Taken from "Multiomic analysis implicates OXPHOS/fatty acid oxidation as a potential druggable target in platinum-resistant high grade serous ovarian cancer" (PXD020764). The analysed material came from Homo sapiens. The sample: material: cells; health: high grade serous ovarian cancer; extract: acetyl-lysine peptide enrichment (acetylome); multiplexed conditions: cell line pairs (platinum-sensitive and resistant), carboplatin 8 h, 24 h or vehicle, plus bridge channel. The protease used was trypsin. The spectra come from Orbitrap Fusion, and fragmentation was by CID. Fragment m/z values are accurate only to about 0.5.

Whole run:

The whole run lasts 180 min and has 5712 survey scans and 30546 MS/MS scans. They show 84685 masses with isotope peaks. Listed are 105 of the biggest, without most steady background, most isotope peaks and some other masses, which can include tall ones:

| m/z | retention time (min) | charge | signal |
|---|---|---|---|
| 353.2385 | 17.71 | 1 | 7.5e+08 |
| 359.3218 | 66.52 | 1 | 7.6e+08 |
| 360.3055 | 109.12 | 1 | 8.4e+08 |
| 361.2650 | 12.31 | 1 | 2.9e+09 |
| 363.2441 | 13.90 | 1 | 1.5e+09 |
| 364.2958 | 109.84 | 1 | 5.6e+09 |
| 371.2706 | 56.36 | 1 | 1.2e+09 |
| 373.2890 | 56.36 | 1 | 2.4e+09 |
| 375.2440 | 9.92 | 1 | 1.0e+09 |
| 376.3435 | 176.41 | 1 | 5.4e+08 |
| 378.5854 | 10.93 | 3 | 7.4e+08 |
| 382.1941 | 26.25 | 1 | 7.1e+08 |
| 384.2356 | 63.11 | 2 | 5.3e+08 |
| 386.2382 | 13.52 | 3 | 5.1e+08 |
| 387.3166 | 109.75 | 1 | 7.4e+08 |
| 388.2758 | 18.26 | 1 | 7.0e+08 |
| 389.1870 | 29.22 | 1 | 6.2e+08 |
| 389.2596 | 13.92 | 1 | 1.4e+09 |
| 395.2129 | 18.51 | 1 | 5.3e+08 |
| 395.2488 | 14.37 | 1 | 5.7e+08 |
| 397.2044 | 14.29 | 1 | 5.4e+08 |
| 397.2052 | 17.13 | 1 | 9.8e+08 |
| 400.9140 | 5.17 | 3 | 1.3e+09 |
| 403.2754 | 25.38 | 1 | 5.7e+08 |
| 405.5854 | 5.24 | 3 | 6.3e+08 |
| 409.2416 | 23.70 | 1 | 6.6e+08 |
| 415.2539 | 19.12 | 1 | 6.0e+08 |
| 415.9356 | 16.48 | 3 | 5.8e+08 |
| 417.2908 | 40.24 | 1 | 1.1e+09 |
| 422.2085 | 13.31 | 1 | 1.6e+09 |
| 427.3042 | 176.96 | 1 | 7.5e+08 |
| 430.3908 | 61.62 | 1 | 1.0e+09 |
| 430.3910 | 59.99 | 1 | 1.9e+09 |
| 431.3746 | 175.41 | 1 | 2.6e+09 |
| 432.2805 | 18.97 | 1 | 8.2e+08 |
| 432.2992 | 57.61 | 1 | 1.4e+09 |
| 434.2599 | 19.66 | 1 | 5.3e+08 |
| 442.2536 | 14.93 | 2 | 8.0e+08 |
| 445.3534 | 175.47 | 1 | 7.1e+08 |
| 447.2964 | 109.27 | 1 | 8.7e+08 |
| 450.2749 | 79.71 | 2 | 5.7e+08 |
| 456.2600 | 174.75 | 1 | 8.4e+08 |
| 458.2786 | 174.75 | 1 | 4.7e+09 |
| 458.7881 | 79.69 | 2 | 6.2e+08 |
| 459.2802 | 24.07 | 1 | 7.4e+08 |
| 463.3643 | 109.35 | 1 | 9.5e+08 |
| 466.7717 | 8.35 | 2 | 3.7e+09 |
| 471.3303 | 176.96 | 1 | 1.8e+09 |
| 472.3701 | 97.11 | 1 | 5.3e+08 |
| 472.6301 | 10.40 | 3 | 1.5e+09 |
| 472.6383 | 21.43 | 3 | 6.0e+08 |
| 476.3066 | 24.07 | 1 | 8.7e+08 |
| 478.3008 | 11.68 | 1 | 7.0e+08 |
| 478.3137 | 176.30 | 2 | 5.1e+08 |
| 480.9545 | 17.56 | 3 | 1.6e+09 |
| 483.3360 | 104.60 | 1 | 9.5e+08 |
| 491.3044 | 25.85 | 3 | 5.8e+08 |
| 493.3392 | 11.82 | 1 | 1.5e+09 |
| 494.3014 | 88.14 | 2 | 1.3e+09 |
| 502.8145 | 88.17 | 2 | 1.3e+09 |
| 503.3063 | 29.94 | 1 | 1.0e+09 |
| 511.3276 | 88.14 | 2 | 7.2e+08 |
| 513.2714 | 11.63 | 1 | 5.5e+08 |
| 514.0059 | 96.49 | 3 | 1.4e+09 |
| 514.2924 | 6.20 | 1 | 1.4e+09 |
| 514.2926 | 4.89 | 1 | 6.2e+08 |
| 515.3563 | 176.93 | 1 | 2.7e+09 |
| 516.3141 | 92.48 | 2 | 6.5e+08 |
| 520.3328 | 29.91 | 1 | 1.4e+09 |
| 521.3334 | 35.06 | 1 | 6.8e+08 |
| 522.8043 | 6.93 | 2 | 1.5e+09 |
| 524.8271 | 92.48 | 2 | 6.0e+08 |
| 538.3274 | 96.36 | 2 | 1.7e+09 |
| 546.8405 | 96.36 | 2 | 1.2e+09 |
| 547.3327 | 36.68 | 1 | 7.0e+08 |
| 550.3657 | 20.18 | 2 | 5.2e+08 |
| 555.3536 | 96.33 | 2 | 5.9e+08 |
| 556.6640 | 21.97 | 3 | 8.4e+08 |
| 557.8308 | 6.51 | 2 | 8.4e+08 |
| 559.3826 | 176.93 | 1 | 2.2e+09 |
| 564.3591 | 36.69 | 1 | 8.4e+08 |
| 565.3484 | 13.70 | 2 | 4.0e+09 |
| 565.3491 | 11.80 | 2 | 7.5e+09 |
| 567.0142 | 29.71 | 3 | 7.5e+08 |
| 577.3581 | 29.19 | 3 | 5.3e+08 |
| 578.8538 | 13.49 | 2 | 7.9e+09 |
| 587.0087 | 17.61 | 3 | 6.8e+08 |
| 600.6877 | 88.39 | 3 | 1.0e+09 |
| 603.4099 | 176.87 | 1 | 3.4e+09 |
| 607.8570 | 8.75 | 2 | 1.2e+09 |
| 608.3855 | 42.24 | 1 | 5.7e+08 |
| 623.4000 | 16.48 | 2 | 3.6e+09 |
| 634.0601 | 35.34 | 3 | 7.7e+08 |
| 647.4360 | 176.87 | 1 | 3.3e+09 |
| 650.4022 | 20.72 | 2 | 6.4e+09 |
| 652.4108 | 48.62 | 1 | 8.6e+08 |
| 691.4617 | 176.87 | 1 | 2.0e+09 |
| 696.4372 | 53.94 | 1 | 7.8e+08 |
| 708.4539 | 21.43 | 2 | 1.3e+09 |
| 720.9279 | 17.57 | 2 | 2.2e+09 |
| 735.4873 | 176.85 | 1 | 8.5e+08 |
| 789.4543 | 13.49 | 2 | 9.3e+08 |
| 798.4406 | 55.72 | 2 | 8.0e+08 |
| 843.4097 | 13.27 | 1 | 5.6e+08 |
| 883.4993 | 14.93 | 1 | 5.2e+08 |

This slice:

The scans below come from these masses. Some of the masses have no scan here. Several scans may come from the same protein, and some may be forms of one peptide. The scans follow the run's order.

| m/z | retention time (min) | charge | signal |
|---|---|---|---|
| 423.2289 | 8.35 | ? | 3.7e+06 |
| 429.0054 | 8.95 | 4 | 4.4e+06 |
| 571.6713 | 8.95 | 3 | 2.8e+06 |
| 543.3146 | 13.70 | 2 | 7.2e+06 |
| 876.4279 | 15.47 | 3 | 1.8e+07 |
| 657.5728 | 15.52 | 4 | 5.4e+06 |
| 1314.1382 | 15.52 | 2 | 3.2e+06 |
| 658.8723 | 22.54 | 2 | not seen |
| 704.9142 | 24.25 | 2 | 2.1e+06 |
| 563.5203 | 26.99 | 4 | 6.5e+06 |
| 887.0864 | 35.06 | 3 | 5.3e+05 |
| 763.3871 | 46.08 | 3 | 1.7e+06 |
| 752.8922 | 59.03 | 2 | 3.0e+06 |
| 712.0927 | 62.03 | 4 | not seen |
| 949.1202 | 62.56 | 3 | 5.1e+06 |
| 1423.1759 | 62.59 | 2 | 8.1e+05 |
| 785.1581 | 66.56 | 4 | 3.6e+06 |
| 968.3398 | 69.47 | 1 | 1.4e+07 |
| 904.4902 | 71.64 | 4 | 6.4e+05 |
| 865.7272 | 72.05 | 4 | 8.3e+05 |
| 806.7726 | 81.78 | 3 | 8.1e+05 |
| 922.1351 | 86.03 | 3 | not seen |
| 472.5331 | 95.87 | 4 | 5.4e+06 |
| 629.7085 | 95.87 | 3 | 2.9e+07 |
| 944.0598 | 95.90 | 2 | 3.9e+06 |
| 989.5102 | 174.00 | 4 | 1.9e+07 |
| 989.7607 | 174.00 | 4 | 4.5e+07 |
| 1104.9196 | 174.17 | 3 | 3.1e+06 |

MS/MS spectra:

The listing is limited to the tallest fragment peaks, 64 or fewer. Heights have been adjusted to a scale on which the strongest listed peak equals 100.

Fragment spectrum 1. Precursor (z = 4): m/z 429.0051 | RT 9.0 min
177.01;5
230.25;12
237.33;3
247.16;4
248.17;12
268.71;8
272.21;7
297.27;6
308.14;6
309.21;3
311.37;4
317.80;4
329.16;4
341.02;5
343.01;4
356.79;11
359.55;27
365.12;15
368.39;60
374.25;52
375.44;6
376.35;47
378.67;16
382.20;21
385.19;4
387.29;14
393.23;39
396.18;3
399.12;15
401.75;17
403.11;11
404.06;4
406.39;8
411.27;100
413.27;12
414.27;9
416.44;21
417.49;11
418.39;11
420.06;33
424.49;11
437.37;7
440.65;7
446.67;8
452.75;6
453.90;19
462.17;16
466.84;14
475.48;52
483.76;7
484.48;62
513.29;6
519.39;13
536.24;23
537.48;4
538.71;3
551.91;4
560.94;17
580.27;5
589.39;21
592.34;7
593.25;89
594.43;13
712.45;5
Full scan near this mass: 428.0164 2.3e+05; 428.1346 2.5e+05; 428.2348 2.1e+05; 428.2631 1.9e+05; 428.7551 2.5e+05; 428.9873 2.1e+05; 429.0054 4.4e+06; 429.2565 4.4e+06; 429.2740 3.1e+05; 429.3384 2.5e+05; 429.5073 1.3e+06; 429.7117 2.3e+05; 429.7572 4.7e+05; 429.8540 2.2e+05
Candidate: (tmt)-RVVQHTK(ac)GC(cam)K(tmt) (confidence 0.95)
Annotation:
356.79,b4(2+)
374.25,b7(3+)
376.35,y1
382.20,y4(2+)
393.23,b8(3+)
416.44,b5-H2O(2+)
466.84,b6-H2O(2+)
475.48,b6(2+)
536.24,y2
560.94,b7(2+)
589.39,b8(2+)
593.25,y3
594.43,y3+i
712.45,b4

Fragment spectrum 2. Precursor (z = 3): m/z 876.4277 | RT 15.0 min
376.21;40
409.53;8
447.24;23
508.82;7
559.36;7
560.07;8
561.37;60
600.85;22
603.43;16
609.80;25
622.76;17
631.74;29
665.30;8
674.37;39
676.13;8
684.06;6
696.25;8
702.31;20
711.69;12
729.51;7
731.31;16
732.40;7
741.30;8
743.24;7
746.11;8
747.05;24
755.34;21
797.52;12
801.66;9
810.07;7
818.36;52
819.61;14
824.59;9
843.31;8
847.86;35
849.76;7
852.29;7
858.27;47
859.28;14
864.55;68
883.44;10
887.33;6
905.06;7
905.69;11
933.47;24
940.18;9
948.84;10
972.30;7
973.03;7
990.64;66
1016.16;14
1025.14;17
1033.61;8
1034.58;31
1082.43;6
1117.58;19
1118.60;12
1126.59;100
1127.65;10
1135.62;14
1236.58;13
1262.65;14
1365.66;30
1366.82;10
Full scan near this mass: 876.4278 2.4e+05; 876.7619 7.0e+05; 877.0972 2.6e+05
Candidate: (tmt)-EESTAASETTEGSQGDSK(ac)NAK(tmt) (confidence 0.99)
Annotation:
376.21,y1
447.24,y2
560.07,y8(2+)
561.37,y3
603.43,y9(2+)
609.80,b10-H2O(2+)
631.74,y10(2+)
674.37,b11-H2O(2+)
676.13,b4
696.25,y11(2+)
711.69,b12(2+)
731.31,y4
732.40,y4+i
747.05,y12(2+)
755.34,b13(2+)
797.52,y13(2+)
818.36,y5 or b6
847.86,b15(2+)
887.33,b7-H2O
905.69,y15(2+) or b16(2+)
933.47,y6
948.84,b17(2+)
990.64,y7
1025.14,b18-H2O(2+)
1117.58,b20-H2O(2+) or b9-H2O
1126.59,b20(2+)
1236.58,b10
1262.65,y10
1365.66,b11
1366.82,b11+i

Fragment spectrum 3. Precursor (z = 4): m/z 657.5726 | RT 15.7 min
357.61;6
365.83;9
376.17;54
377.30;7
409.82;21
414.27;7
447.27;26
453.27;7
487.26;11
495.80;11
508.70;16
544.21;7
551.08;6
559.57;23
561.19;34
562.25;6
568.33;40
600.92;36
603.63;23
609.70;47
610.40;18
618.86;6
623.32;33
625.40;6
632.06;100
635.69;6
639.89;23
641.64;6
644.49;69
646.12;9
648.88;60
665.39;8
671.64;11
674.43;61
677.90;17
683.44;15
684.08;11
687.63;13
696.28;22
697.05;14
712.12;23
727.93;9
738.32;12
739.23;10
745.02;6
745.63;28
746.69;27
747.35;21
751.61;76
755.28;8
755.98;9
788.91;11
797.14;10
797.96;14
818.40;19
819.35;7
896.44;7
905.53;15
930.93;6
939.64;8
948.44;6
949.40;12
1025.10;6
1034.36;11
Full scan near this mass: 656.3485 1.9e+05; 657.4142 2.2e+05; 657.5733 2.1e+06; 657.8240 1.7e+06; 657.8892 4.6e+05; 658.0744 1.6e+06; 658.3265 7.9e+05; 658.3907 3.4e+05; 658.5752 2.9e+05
Same neutral mass as scan 2, at another charge. Shared peaks include scan 2's b13(2+), y1, y2, y3, y10(2+) and y11(2+).
Candidate: (tmt)-EESTAASETTEGSQGDSK(ac)NAK(tmt) (confidence 0.99)
Annotation:
376.17,y1
377.30,y1+i
409.82,y5(2+) or b6(2+)
447.27,y2
495.80,y7(2+)
544.21,y3-NH3
561.19,y3
562.25,y3+i
568.33,b9(2+)
609.70,b10-H2O(2+)
618.86,b10(2+)
632.06,y10(2+)
674.43,b11-H2O(2+)
683.44,b11(2+)
696.28,y11(2+)
747.35,b5
755.28,b13(2+)
818.40,y5 or b6
949.40,b17(2+)
1034.36,b8 or b18(2+)

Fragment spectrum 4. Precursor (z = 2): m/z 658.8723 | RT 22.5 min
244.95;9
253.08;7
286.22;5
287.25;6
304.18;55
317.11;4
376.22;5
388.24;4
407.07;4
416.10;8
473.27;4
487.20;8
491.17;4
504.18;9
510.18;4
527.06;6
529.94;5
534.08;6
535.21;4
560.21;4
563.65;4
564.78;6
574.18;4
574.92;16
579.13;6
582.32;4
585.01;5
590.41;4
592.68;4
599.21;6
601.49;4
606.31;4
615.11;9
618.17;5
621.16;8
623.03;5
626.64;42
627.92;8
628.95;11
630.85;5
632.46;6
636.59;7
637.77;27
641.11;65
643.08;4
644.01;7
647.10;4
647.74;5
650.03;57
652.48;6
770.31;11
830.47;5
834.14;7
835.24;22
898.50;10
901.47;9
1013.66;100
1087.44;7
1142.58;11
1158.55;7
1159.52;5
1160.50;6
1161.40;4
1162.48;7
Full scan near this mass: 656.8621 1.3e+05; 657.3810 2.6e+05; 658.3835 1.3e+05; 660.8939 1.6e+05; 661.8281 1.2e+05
Candidate: (tmt)-SVAK(ac)LQDER (confidence 0.98)
Annotation:
304.18,y2
317.11,b1
388.24,a2
487.20,b3
650.03,prec-H2O(2+)
770.31,b5
830.47,y6
898.50,b6
901.47,y7
1013.66,b7
1142.58,b8

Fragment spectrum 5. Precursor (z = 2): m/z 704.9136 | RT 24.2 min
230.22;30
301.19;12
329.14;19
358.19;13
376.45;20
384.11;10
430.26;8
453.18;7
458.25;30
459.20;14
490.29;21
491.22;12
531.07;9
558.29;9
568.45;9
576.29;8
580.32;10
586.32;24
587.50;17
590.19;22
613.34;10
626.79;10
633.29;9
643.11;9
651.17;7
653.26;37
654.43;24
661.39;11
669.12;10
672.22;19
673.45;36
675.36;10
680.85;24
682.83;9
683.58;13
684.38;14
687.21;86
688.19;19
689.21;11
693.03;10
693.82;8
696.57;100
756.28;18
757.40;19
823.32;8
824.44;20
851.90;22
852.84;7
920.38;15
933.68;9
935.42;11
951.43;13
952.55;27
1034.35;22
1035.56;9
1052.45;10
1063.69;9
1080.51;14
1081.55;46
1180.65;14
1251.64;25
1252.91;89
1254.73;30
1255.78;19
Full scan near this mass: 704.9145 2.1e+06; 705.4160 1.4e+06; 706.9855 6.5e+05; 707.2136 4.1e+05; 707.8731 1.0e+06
Candidate: (tmt)-VEQK(ac)YNK(tmt) (confidence 0.99)
Annotation:
301.19,a1
329.14,b1
358.19,y1-H2O
430.26,a2
458.25,b2
490.29,y2
558.29,a3
586.32,b3
653.26,y3
756.28,b4
823.32,y4
951.43,y5
1080.51,y6

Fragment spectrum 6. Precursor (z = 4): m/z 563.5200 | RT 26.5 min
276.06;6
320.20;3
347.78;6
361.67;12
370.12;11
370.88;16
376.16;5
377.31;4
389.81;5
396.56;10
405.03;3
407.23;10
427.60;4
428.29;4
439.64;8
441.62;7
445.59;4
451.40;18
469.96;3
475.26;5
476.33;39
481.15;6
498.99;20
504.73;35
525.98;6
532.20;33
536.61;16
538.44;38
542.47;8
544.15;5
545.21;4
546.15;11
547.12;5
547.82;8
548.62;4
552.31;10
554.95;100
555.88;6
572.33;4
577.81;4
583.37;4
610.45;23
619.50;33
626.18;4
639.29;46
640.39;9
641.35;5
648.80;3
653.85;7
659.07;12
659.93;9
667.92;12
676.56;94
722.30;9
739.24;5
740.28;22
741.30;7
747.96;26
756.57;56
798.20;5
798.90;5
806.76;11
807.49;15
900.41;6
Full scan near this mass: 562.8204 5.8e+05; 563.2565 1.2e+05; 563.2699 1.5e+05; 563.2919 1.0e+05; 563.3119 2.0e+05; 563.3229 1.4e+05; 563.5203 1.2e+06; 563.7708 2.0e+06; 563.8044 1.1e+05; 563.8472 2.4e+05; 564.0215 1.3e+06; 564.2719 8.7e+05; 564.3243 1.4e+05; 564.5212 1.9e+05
Candidate: (tmt)-FVYTC(cam)NEC(cam)K(ac)HHVETR (confidence 0.99)
Annotation:
276.06,y2
451.40,y10(3+)
476.33,b2
504.73,y11(3+)
538.44,y12(3+)
554.95,y8(2+)
610.45,y9-H2O(2+) or b12-H2O(3+)
619.50,y9(2+)
639.29,b3
640.39,b3+i
676.56,y10(2+)
722.30,b4-H2O
740.28,b4
741.30,b4+i
756.57,y11(2+)
806.76,y12(2+)
900.41,b5

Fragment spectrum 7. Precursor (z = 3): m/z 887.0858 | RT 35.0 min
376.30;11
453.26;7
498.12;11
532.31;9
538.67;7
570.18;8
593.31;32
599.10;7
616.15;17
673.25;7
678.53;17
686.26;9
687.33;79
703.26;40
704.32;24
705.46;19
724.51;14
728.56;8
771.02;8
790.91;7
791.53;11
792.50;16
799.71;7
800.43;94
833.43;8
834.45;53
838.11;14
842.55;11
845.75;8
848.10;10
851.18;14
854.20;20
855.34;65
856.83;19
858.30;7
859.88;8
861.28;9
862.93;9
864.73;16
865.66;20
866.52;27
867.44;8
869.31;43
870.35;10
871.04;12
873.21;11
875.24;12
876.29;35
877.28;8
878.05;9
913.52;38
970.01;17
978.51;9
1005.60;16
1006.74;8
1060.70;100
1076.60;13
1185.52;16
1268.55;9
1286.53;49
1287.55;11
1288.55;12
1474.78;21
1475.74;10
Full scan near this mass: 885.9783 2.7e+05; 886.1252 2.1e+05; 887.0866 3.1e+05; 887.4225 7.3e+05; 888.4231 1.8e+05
Candidate: (tmt)-GLGLDDEGSSQGEPQSK(ac)SPQESR (confidence 0.55)
Annotation:
570.18,b4
593.31,y10(2+)
599.10,y5-NH3
616.15,y5
673.25,b12(2+)
686.26,y12(2+) or y6-NH3
703.26,y6
704.32,y6+i
800.43,b6
855.34,y7-H2O
865.66,y16(2+)
873.21,y7
970.01,b17-H2O(2+)
1185.52,y10
1288.55,b11
1474.78,b13
1475.74,b13+i

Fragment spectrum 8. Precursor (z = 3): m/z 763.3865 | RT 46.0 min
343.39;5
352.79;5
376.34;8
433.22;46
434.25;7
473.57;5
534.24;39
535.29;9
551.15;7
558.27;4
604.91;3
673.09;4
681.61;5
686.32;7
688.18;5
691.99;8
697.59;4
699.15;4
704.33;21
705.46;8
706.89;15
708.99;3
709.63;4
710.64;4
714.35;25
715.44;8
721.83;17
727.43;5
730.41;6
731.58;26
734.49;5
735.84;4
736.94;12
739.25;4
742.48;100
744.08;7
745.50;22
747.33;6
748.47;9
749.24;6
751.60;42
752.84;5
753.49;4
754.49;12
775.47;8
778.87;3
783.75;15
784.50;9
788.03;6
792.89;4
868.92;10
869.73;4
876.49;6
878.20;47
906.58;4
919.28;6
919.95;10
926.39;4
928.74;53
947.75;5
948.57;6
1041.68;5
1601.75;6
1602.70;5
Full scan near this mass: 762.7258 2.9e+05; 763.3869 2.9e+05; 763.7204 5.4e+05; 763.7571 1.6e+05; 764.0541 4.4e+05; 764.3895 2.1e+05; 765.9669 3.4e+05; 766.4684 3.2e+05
Candidate: (tmt)-SSFYPDGGDQETAK(ac)TGK(tmt) (confidence 0.99)
Annotation:
352.79,y4(2+)
376.34,y1
433.22,y2
434.25,y2+i
534.24,y3
535.29,y3+i
551.15,b3
704.33,y4
705.46,y4+i
706.89,b11(2+)
714.35,b4
715.44,b4+i
730.41,y12-H2O(2+)
739.25,y12(2+)
748.47,b12-H2O(2+)
775.47,y5
778.87,y13-H2O(2+)
783.75,b13-H2O(2+)
788.03,y13(2+)
792.89,b13(2+)
868.92,b14-H2O(2+)
876.49,y6
878.20,b14(2+)
926.39,b6
928.74,b15(2+)

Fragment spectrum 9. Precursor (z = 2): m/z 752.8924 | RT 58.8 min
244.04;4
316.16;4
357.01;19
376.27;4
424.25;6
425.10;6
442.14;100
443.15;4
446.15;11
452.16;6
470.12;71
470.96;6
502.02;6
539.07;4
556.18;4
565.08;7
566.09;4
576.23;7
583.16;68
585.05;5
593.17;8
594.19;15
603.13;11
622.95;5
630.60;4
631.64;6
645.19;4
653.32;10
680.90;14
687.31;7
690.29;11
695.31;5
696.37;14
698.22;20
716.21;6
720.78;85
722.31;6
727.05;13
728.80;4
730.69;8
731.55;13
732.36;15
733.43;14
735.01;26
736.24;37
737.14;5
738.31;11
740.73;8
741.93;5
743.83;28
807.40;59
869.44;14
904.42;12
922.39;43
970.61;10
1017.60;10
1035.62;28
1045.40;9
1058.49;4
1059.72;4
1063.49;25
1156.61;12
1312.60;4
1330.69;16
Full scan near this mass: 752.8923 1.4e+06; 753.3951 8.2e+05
Candidate: (ac)-AENLLDGPPNPK(ac)R (confidence 0.99)
Annotation:
357.01,b3
424.25,y3-H2O
425.10,y3-NH3
442.14,y3
443.15,y3+i
452.16,b4-H2O
470.12,b4
470.96,b4+i
539.07,y4-NH3
556.18,y4
565.08,b5-H2O
583.16,b5
653.32,y5
696.37,y12(2+)
698.22,b6
732.36,y6-H2O
738.31,b7-NH3
743.83,prec-H2O(2+)
807.40,y7
904.42,y8-H2O
922.39,y8
1017.60,y9-H2O
1035.62,y9
1045.40,b10-H2O
1063.49,b10
1312.60,b12-H2O
1330.69,b12

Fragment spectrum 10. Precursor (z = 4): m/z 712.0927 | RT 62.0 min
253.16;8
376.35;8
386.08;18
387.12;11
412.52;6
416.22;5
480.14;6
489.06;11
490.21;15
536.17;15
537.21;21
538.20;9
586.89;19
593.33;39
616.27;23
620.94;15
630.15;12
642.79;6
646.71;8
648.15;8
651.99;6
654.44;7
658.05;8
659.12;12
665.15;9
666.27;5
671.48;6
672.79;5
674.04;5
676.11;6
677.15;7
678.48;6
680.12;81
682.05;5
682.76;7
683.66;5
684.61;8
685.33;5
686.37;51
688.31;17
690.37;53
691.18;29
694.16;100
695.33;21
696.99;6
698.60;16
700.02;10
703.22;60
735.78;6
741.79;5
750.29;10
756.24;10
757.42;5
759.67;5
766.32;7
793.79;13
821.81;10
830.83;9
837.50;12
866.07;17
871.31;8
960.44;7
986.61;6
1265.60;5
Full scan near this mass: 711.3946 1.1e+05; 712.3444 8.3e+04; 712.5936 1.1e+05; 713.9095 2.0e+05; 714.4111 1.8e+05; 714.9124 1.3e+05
Candidate: (tmt)-WGLGLDDEGSSQGEPQSK(ac)SPQESR (confidence 0.99)
Annotation:
416.22,b1
593.33,y10(2+)
616.27,y5
620.94,y17(3+)
658.05,y11(2+)
659.12,y18(3+)
685.33,y6-H2O
686.37,y12(2+)
703.22,y6
750.29,y13(2+)
756.24,b5
766.32,b13(2+)
793.79,y14(2+)
821.81,b14-H2O(2+)
830.83,b14(2+)
837.50,y15(2+)
866.07,y16(2+)
960.44,y8
986.61,b7

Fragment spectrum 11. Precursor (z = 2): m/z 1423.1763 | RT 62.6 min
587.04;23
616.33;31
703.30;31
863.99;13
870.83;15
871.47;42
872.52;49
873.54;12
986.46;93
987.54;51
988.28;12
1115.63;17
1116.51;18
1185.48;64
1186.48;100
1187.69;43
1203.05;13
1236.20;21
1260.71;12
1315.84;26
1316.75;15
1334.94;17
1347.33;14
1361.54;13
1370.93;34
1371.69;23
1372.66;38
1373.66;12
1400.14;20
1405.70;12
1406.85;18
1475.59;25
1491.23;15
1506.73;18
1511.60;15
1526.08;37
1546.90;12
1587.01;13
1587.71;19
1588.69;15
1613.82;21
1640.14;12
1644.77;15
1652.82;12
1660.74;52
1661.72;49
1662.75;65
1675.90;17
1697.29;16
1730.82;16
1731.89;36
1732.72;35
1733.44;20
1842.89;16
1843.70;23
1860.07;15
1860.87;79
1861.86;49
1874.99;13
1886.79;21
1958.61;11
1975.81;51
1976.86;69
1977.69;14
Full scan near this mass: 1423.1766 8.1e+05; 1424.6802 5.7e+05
Same neutral mass as scan 10, in a different charge state. Recurring here: that scan's b7, y5 and y6.
Candidate: (tmt)-WGLGLDDEGSSQGEPQSK(ac)SPQESR (confidence 0.90)
Annotation:
616.33,y5
703.30,y6
871.47,b6
986.46,b7
987.54,b7+i
1115.63,b8
1185.48,y10
1660.74,b14
1661.72,b14+i
1730.82,y16

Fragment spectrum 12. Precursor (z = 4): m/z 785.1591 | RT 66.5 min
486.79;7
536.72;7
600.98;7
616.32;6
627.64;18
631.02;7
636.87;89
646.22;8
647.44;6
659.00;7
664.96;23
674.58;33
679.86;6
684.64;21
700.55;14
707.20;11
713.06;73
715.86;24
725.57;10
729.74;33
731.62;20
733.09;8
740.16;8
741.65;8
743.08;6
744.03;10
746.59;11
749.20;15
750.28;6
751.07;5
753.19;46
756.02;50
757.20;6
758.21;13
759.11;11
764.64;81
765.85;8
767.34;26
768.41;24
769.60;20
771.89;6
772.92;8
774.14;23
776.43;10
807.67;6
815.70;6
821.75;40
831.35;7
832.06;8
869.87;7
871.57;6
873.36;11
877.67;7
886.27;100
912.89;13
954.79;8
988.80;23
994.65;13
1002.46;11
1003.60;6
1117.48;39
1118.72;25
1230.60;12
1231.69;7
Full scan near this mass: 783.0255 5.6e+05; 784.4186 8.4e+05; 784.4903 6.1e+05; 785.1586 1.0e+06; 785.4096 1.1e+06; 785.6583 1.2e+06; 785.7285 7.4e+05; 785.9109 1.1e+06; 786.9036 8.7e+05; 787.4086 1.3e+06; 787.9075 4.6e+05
Candidate: (tmt)-K(tmt)GEK(ac)EQQEAIEHIDEVQNEIDR (confidence 0.99)
Annotation:
600.98,b6(2+)
636.87,b12(3+)
646.22,y5
664.96,b7(2+)
674.58,b13(3+)
684.64,y11(2+)
713.06,b14(3+)
729.74,b8(2+)
749.20,y12(2+)
756.02,b15(3+)
774.14,y6
821.75,b10(2+)
873.36,y7
886.27,b11(2+)
954.79,b12(2+)
988.80,b21(3+)
1002.46,y8
1003.60,y8+i
1117.48,y9
1230.60,y10
1231.69,y10+i

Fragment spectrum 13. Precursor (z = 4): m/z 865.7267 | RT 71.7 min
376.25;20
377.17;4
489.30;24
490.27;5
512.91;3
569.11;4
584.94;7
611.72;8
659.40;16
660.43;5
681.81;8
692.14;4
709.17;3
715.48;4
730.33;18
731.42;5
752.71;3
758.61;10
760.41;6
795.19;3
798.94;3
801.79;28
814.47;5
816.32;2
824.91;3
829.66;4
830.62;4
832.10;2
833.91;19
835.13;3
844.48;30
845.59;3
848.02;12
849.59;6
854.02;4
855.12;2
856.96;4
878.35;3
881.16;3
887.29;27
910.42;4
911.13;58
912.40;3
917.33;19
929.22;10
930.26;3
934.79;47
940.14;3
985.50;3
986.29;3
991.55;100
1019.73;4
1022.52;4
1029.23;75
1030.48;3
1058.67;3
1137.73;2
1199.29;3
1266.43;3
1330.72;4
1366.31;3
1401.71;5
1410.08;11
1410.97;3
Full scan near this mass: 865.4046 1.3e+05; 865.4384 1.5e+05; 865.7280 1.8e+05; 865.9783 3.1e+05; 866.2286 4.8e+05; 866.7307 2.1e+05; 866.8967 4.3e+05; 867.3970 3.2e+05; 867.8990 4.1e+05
Candidate: (tmt)-VTRPQELDLTHQGQPITEEEQAAK(ac)LK(tmt) (confidence 0.99)
Annotation:
376.25,y1
377.17,y1+i
489.30,y2
490.27,y2+i
659.40,y3
660.43,y3+i
681.81,b16(3+)
730.33,y4
731.42,y4+i
758.61,b18(3+)
760.41,b11(2+)
801.79,b19(3+) or y5
887.29,b21(3+)
911.13,b22(3+)
917.33,b14(2+)
934.79,b23(3+)
991.55,b24(3+)
1029.23,b25(3+)
1058.67,y7

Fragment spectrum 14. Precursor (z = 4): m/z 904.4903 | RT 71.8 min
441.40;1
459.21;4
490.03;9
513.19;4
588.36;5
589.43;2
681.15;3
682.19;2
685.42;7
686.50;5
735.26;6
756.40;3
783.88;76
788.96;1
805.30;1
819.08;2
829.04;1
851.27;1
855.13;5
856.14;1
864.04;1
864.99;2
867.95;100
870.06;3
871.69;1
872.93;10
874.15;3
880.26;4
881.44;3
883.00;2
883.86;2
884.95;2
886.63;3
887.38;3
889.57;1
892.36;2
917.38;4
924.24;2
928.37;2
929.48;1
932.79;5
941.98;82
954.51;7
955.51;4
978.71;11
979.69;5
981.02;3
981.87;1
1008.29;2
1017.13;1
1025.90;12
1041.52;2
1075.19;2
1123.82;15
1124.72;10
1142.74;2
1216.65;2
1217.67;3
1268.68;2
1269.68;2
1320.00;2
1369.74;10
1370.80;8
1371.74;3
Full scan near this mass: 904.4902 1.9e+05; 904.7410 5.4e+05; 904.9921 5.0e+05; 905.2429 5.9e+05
Candidate: (tmt)-TQPPTTVSTGK(ac)PTSQVPAPPPPAQPPPAAVEAAR (confidence 0.99)
Annotation:
459.21,b2
490.03,y10(2+)
685.42,b11(2+)
867.95,y18(2+)
941.98,b16(2+)
954.51,b7
955.51,b7+i
1025.90,b18(2+)
1075.19,y22(2+)
1123.82,y23(2+)
1369.74,b11
1370.80,b11+i

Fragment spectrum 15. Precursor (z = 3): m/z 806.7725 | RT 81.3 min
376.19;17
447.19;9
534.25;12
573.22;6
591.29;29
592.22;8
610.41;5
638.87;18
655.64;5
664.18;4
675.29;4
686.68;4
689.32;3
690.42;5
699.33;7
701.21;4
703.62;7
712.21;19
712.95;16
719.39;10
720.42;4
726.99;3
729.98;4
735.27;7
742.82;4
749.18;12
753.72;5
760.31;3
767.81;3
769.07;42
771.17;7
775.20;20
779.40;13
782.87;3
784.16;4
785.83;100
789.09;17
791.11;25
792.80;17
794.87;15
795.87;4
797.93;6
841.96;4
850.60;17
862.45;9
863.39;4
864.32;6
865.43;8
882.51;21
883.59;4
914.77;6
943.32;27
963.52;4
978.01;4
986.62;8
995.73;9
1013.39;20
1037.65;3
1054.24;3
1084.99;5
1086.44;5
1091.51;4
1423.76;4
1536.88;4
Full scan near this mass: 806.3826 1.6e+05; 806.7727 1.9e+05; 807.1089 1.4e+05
Candidate: (tmt)-QEYVLTQQGFIYQGSAK(tmt) (confidence 0.99)
Annotation:
376.19,y1
447.19,y2
534.25,y3
573.22,y4-H2O
591.29,y4
592.22,y4+i
610.41,b8(2+)
638.87,b9(2+)
712.21,b10(2+)
719.39,y5
720.42,y5+i
769.07,b11(2+)
779.40,y12(2+)
850.60,b12(2+)
862.45,b5
863.39,b5+i
864.32,y6-H2O
865.43,y6-NH3
882.51,y6
883.59,y6+i
943.32,b14(2+)
963.52,b6
986.62,b15(2+)
1091.51,b7
1423.76,b10
1536.88,b11

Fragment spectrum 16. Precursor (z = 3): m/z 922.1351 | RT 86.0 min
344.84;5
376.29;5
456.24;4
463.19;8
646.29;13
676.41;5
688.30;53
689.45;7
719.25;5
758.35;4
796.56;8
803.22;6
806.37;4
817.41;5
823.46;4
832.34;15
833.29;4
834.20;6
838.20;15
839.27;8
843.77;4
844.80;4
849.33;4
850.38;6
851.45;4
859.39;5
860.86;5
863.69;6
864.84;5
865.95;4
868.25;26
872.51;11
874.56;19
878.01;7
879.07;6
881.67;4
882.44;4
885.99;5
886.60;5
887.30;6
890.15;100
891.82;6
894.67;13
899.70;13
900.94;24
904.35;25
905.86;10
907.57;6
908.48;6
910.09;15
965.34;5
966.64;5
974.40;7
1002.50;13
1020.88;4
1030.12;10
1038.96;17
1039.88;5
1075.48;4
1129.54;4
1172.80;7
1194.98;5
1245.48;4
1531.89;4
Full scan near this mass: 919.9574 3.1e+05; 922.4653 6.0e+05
Candidate: (tmt)-M(ox)VK(ac)WGLGLDDEGSSQGEPQSK(tmt) (confidence 0.98)
Annotation:
344.84,y4(2+)
376.29,y1
463.19,y2
646.29,b3
688.30,y4
689.45,y4+i
796.56,y13(2+) or y20(3+)
817.41,y5
832.34,b4
833.29,b4+i
838.20,b13(2+)
874.56,y6
965.34,b16-H2O(2+)
1002.50,y7 or b6
1030.12,b17-H2O(2+)
1038.96,b17(2+)

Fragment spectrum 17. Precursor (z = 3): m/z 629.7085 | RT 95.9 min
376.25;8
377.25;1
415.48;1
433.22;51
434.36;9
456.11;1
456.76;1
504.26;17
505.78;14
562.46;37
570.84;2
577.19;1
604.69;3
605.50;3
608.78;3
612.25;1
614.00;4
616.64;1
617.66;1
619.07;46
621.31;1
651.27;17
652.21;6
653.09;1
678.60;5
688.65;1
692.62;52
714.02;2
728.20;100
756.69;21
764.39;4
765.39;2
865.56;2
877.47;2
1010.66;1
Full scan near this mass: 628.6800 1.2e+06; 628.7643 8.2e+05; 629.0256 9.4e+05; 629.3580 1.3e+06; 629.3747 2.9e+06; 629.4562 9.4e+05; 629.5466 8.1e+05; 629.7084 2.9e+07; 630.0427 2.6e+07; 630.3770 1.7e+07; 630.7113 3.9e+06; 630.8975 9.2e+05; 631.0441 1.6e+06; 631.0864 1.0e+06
Candidate: (tmt)-SHTDQLVLIFAGK(tmt) (confidence 0.99)
Annotation:
376.25,y1
377.25,y1+i
433.22,y2
434.36,y2+i
504.26,y3
505.78,b7(2+)
562.46,b8(2+)
619.07,b9(2+)
651.27,y4
692.62,b10(2+)
728.20,b11(2+)
756.69,b12(2+)
764.39,y5
765.39,y5+i
877.47,y6

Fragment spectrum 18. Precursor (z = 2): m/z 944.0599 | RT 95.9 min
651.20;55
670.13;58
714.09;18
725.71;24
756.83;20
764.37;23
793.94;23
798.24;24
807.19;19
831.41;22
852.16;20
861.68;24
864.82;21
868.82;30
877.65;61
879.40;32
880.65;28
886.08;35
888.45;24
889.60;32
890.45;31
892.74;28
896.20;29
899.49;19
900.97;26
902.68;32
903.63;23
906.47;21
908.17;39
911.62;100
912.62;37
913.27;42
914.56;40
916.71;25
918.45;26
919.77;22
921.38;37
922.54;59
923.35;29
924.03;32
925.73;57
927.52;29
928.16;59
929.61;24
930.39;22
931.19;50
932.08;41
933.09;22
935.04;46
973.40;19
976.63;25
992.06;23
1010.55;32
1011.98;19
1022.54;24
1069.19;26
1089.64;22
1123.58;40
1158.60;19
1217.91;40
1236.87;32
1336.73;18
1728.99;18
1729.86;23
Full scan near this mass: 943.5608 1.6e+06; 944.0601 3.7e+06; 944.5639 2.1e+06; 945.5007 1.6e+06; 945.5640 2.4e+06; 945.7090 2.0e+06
Same neutral mass as scan 17, at another charge and at about the same time. The peaks in common include scan 17's y4, y5 and y6.
Candidate: (tmt)-SHTDQLVLIFAGK(tmt) (confidence 0.99)
Annotation:
651.20,y4
670.13,b4
764.37,y5
798.24,b5
877.65,y6
911.62,b6
912.62,b6+i
935.04,prec-H2O(2+)
976.63,y7
1010.55,b7
1089.64,y8
1123.58,b8
1217.91,y9
1236.87,b9

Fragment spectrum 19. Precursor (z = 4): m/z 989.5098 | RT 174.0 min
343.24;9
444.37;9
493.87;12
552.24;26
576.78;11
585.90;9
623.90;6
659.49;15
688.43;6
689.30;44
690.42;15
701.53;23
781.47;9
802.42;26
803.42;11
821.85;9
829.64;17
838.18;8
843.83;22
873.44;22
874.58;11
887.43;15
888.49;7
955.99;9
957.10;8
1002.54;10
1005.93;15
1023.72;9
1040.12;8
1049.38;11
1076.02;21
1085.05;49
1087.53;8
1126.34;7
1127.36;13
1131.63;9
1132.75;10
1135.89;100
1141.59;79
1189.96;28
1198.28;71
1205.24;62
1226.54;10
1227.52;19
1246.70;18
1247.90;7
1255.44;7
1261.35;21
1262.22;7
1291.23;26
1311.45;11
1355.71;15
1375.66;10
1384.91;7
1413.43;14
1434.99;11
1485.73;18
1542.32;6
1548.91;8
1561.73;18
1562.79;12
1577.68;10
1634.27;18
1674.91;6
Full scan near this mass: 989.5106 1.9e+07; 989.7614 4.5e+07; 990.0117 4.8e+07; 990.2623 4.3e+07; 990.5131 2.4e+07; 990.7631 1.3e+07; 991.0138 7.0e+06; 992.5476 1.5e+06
Candidate: (tmt)-IPNFWVTTFVNHPQVSALLGEEDEEALHYLTR (confidence 0.99)
Annotation:
343.24,b1
444.37,b5(2+)
493.87,b6(2+)
552.24,y4
623.90,y10(2+)
688.43,y11(2+)
689.30,y5
690.42,y5+i
701.53,b4
781.47,y13(2+)
802.42,y6
803.42,y6+i
838.18,y14(2+)
873.44,y7
874.58,y7+i
887.43,b5
888.49,b5+i
955.99,b14(2+)
1002.54,y8
1040.12,b16-H2O(2+)
1049.38,b16(2+)
1076.02,b17-NH3(2+) or b17-H2O(2+)
1085.05,b17(2+)
1087.53,b7
1131.63,y9
1141.59,b18(2+)
1205.24,y31(3+)
1227.52,b30(3+)
1246.70,y10
1261.35,y22(2+)
1355.71,b22(2+)
1375.66,y11
1434.99,y25(2+)
1485.73,y26(2+)
1548.91,b11
1561.73,y13
1562.79,y13+i
1577.68,b26(2+)
1634.27,b27(2+)
1674.91,y14

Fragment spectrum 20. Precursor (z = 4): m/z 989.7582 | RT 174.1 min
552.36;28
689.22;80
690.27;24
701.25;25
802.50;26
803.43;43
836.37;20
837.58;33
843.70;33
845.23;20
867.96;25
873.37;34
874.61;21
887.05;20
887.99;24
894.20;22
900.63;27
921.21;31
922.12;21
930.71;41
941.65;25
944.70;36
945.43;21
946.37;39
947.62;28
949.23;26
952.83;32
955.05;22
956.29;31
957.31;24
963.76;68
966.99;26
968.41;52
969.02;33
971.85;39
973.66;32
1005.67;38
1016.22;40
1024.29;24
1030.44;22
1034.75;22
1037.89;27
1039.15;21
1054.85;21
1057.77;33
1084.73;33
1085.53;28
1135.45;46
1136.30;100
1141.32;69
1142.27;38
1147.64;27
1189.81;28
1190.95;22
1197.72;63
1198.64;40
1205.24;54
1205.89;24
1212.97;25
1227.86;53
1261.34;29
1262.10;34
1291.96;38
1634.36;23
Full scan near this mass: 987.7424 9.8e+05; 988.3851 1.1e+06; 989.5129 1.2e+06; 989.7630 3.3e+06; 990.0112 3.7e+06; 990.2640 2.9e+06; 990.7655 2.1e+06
Candidate: (tmt)-IPNFWVTTFVNHPQVSALLGEEDEEALHYLTR via the M+1 peak (confidence 0.20); (tmt)-IPNFWVTTFVN(deam)HPQVSALLGEEDEEALHYLTR (confidence 0.20); (tmt)-IPNFWVTTFVNHPQ(deam)VSALLGEEDEEALHYLTR (confidence 0.10); (tmt)-IPN(deam)FWVTTFVNHPQVSALLGEEDEEALHYLTR (confidence 0.10)
Annotation (first sequence):
552.36,y4
689.22,y5
690.27,y5+i
701.25,b4
802.50,y6
803.43,y21(3+)
843.70,b12(2+)
873.37,y7
956.29,b14(2+)
973.66,y17(2+)
1005.67,b15(2+)
1084.73,b17(2+)
1135.45,y20(2+) or b28(3+)
1141.32,b18(2+)
1189.81,b29(3+)
1197.72,b19(2+)
1205.24,y31(3+)
1261.34,y22(2+)

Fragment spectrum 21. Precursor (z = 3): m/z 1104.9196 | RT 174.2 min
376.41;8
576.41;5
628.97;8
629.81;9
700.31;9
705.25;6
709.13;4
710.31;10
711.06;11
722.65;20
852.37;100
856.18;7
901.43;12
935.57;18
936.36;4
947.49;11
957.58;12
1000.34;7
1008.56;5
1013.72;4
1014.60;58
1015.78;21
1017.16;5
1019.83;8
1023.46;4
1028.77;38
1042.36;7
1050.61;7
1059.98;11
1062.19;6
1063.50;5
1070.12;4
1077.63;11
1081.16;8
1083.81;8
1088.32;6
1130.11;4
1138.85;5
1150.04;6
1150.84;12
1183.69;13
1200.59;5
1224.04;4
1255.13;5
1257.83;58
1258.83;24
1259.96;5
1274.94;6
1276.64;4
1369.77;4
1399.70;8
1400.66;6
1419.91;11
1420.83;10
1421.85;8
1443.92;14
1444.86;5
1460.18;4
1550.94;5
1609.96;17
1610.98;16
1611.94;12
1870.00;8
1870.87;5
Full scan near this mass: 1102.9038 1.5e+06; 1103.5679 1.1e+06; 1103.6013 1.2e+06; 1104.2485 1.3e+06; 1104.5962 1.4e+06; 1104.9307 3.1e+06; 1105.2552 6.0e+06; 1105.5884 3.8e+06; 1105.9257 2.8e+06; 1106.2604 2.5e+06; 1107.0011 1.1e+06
Candidate: (tmt)-LTSAK(ac)ELPYFEGDFWPNVLEESIK(tmt) (confidence 0.90)
Annotation:
376.41,y1
576.41,y3
705.25,y4
722.65,y10(2+)
901.43,b6
935.57,b14(2+)
947.49,y6
957.58,y22(3+)
1014.60,b7
1015.78,b7+i
1019.83,y15(2+) or b15-H2O(2+)
1028.77,b15(2+)
1150.04,y17(2+)
1183.69,b18(2+)
1257.83,y9
1258.83,y9+i
1274.94,b9
1443.92,y10
1444.86,y10+i
1550.94,b11
1870.00,b14
1870.87,b14+i

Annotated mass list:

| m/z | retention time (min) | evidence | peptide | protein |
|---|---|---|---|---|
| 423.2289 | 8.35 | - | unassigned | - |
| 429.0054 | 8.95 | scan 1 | (tmt)-RVVQHTK(ac)GC(cam)K(tmt) | CREBBP (or a close relative) |
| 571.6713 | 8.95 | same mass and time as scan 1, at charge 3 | (tmt)-RVVQHTK(ac)GC(cam)K(tmt) | CREBBP (or a close relative) |
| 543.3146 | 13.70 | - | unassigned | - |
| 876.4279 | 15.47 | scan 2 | (tmt)-EESTAASETTEGSQGDSK(ac)NAK(tmt) | CREBBP |
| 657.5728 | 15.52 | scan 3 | (tmt)-EESTAASETTEGSQGDSK(ac)NAK(tmt) | CREBBP |
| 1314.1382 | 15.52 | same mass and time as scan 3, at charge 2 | (tmt)-EESTAASETTEGSQGDSK(ac)NAK(tmt) | CREBBP |
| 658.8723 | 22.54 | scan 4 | (tmt)-SVAK(ac)LQDER | PSMA7 (or a close relative) |
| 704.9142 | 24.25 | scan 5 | (tmt)-VEQK(ac)YNK(tmt) | SET (or a close relative) |
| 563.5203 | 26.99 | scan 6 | (tmt)-FVYTC(cam)NEC(cam)K(ac)HHVETR | CREBBP (or a close relative) |
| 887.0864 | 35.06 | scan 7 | (tmt)-GLGLDDEGSSQGEPQSK(ac)SPQESR (uncertain) | CREBBP, if the peptide is right |
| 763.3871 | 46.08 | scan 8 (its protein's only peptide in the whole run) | (tmt)-SSFYPDGGDQETAK(ac)TGK(tmt) | BCLAF1 (rests on one peptide) |
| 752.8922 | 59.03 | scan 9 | (ac)-AENLLDGPPNPK(ac)R | CREBBP |
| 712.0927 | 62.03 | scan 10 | (tmt)-WGLGLDDEGSSQGEPQSK(ac)SPQESR | CREBBP |
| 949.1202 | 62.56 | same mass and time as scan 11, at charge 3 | (tmt)-WGLGLDDEGSSQGEPQSK(ac)SPQESR | CREBBP |
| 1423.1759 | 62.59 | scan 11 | (tmt)-WGLGLDDEGSSQGEPQSK(ac)SPQESR | CREBBP |
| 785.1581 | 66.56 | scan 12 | (tmt)-K(tmt)GEK(ac)EQQEAIEHIDEVQNEIDR | SET (or a close relative) |
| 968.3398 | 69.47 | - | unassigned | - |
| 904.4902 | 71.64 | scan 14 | (tmt)-TQPPTTVSTGK(ac)PTSQVPAPPPPAQPPPAAVEAAR | CREBBP |
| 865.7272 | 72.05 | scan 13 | (tmt)-VTRPQELDLTHQGQPITEEEQAAK(ac)LK(tmt) | RAPH1 |
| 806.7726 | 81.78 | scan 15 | (tmt)-QEYVLTQQGFIYQGSAK(tmt) | TGM2 |
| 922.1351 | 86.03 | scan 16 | (tmt)-M(ox)VK(ac)WGLGLDDEGSSQGEPQSK(tmt) | CREBBP |
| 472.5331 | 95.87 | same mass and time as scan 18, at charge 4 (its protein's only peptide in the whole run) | (tmt)-SHTDQLVLIFAGK(tmt) | UBQLN1 (rests on one peptide) |
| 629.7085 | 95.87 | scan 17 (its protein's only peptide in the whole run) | (tmt)-SHTDQLVLIFAGK(tmt) | UBQLN1 (rests on one peptide) |
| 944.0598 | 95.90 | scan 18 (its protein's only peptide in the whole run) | (tmt)-SHTDQLVLIFAGK(tmt) | UBQLN1 (rests on one peptide) |
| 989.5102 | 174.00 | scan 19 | (tmt)-IPNFWVTTFVNHPQVSALLGEEDEEALHYLTR | SET |
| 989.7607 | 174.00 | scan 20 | (tmt)-IPNFWVTTFVNHPQVSALLGEEDEEALHYLTR via the M+1 peak (only a guess) | SET, if the peptide is right |
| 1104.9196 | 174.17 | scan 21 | (tmt)-LTSAK(ac)ELPYFEGDFWPNVLEESIK(tmt) | CREBBP (or a close relative) |

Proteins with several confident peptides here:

- Scans 1, 2, 3, 6, 9, 10, 11, 14, 16 and 21: 8 peptides of CREB-binding protein (CREBBP, Q92793). These scans cover residues 2-14, 1531-1554, 1566-1586, 1703-1717, 1742-1768, 1800-1809 and 1927-1960 of its 2442 residues. 3 of the peptides could also come from a close relative. Scan 7 may belong here too.
- Scans 5, 12 and 19: 3 peptides of Protein SET (SET, Q01105). These scans cover residues 36-57, 69-75 and 91-122 of its 290 residues. 2 of the peptides could also come from a close relative. Scan 20 may belong here too.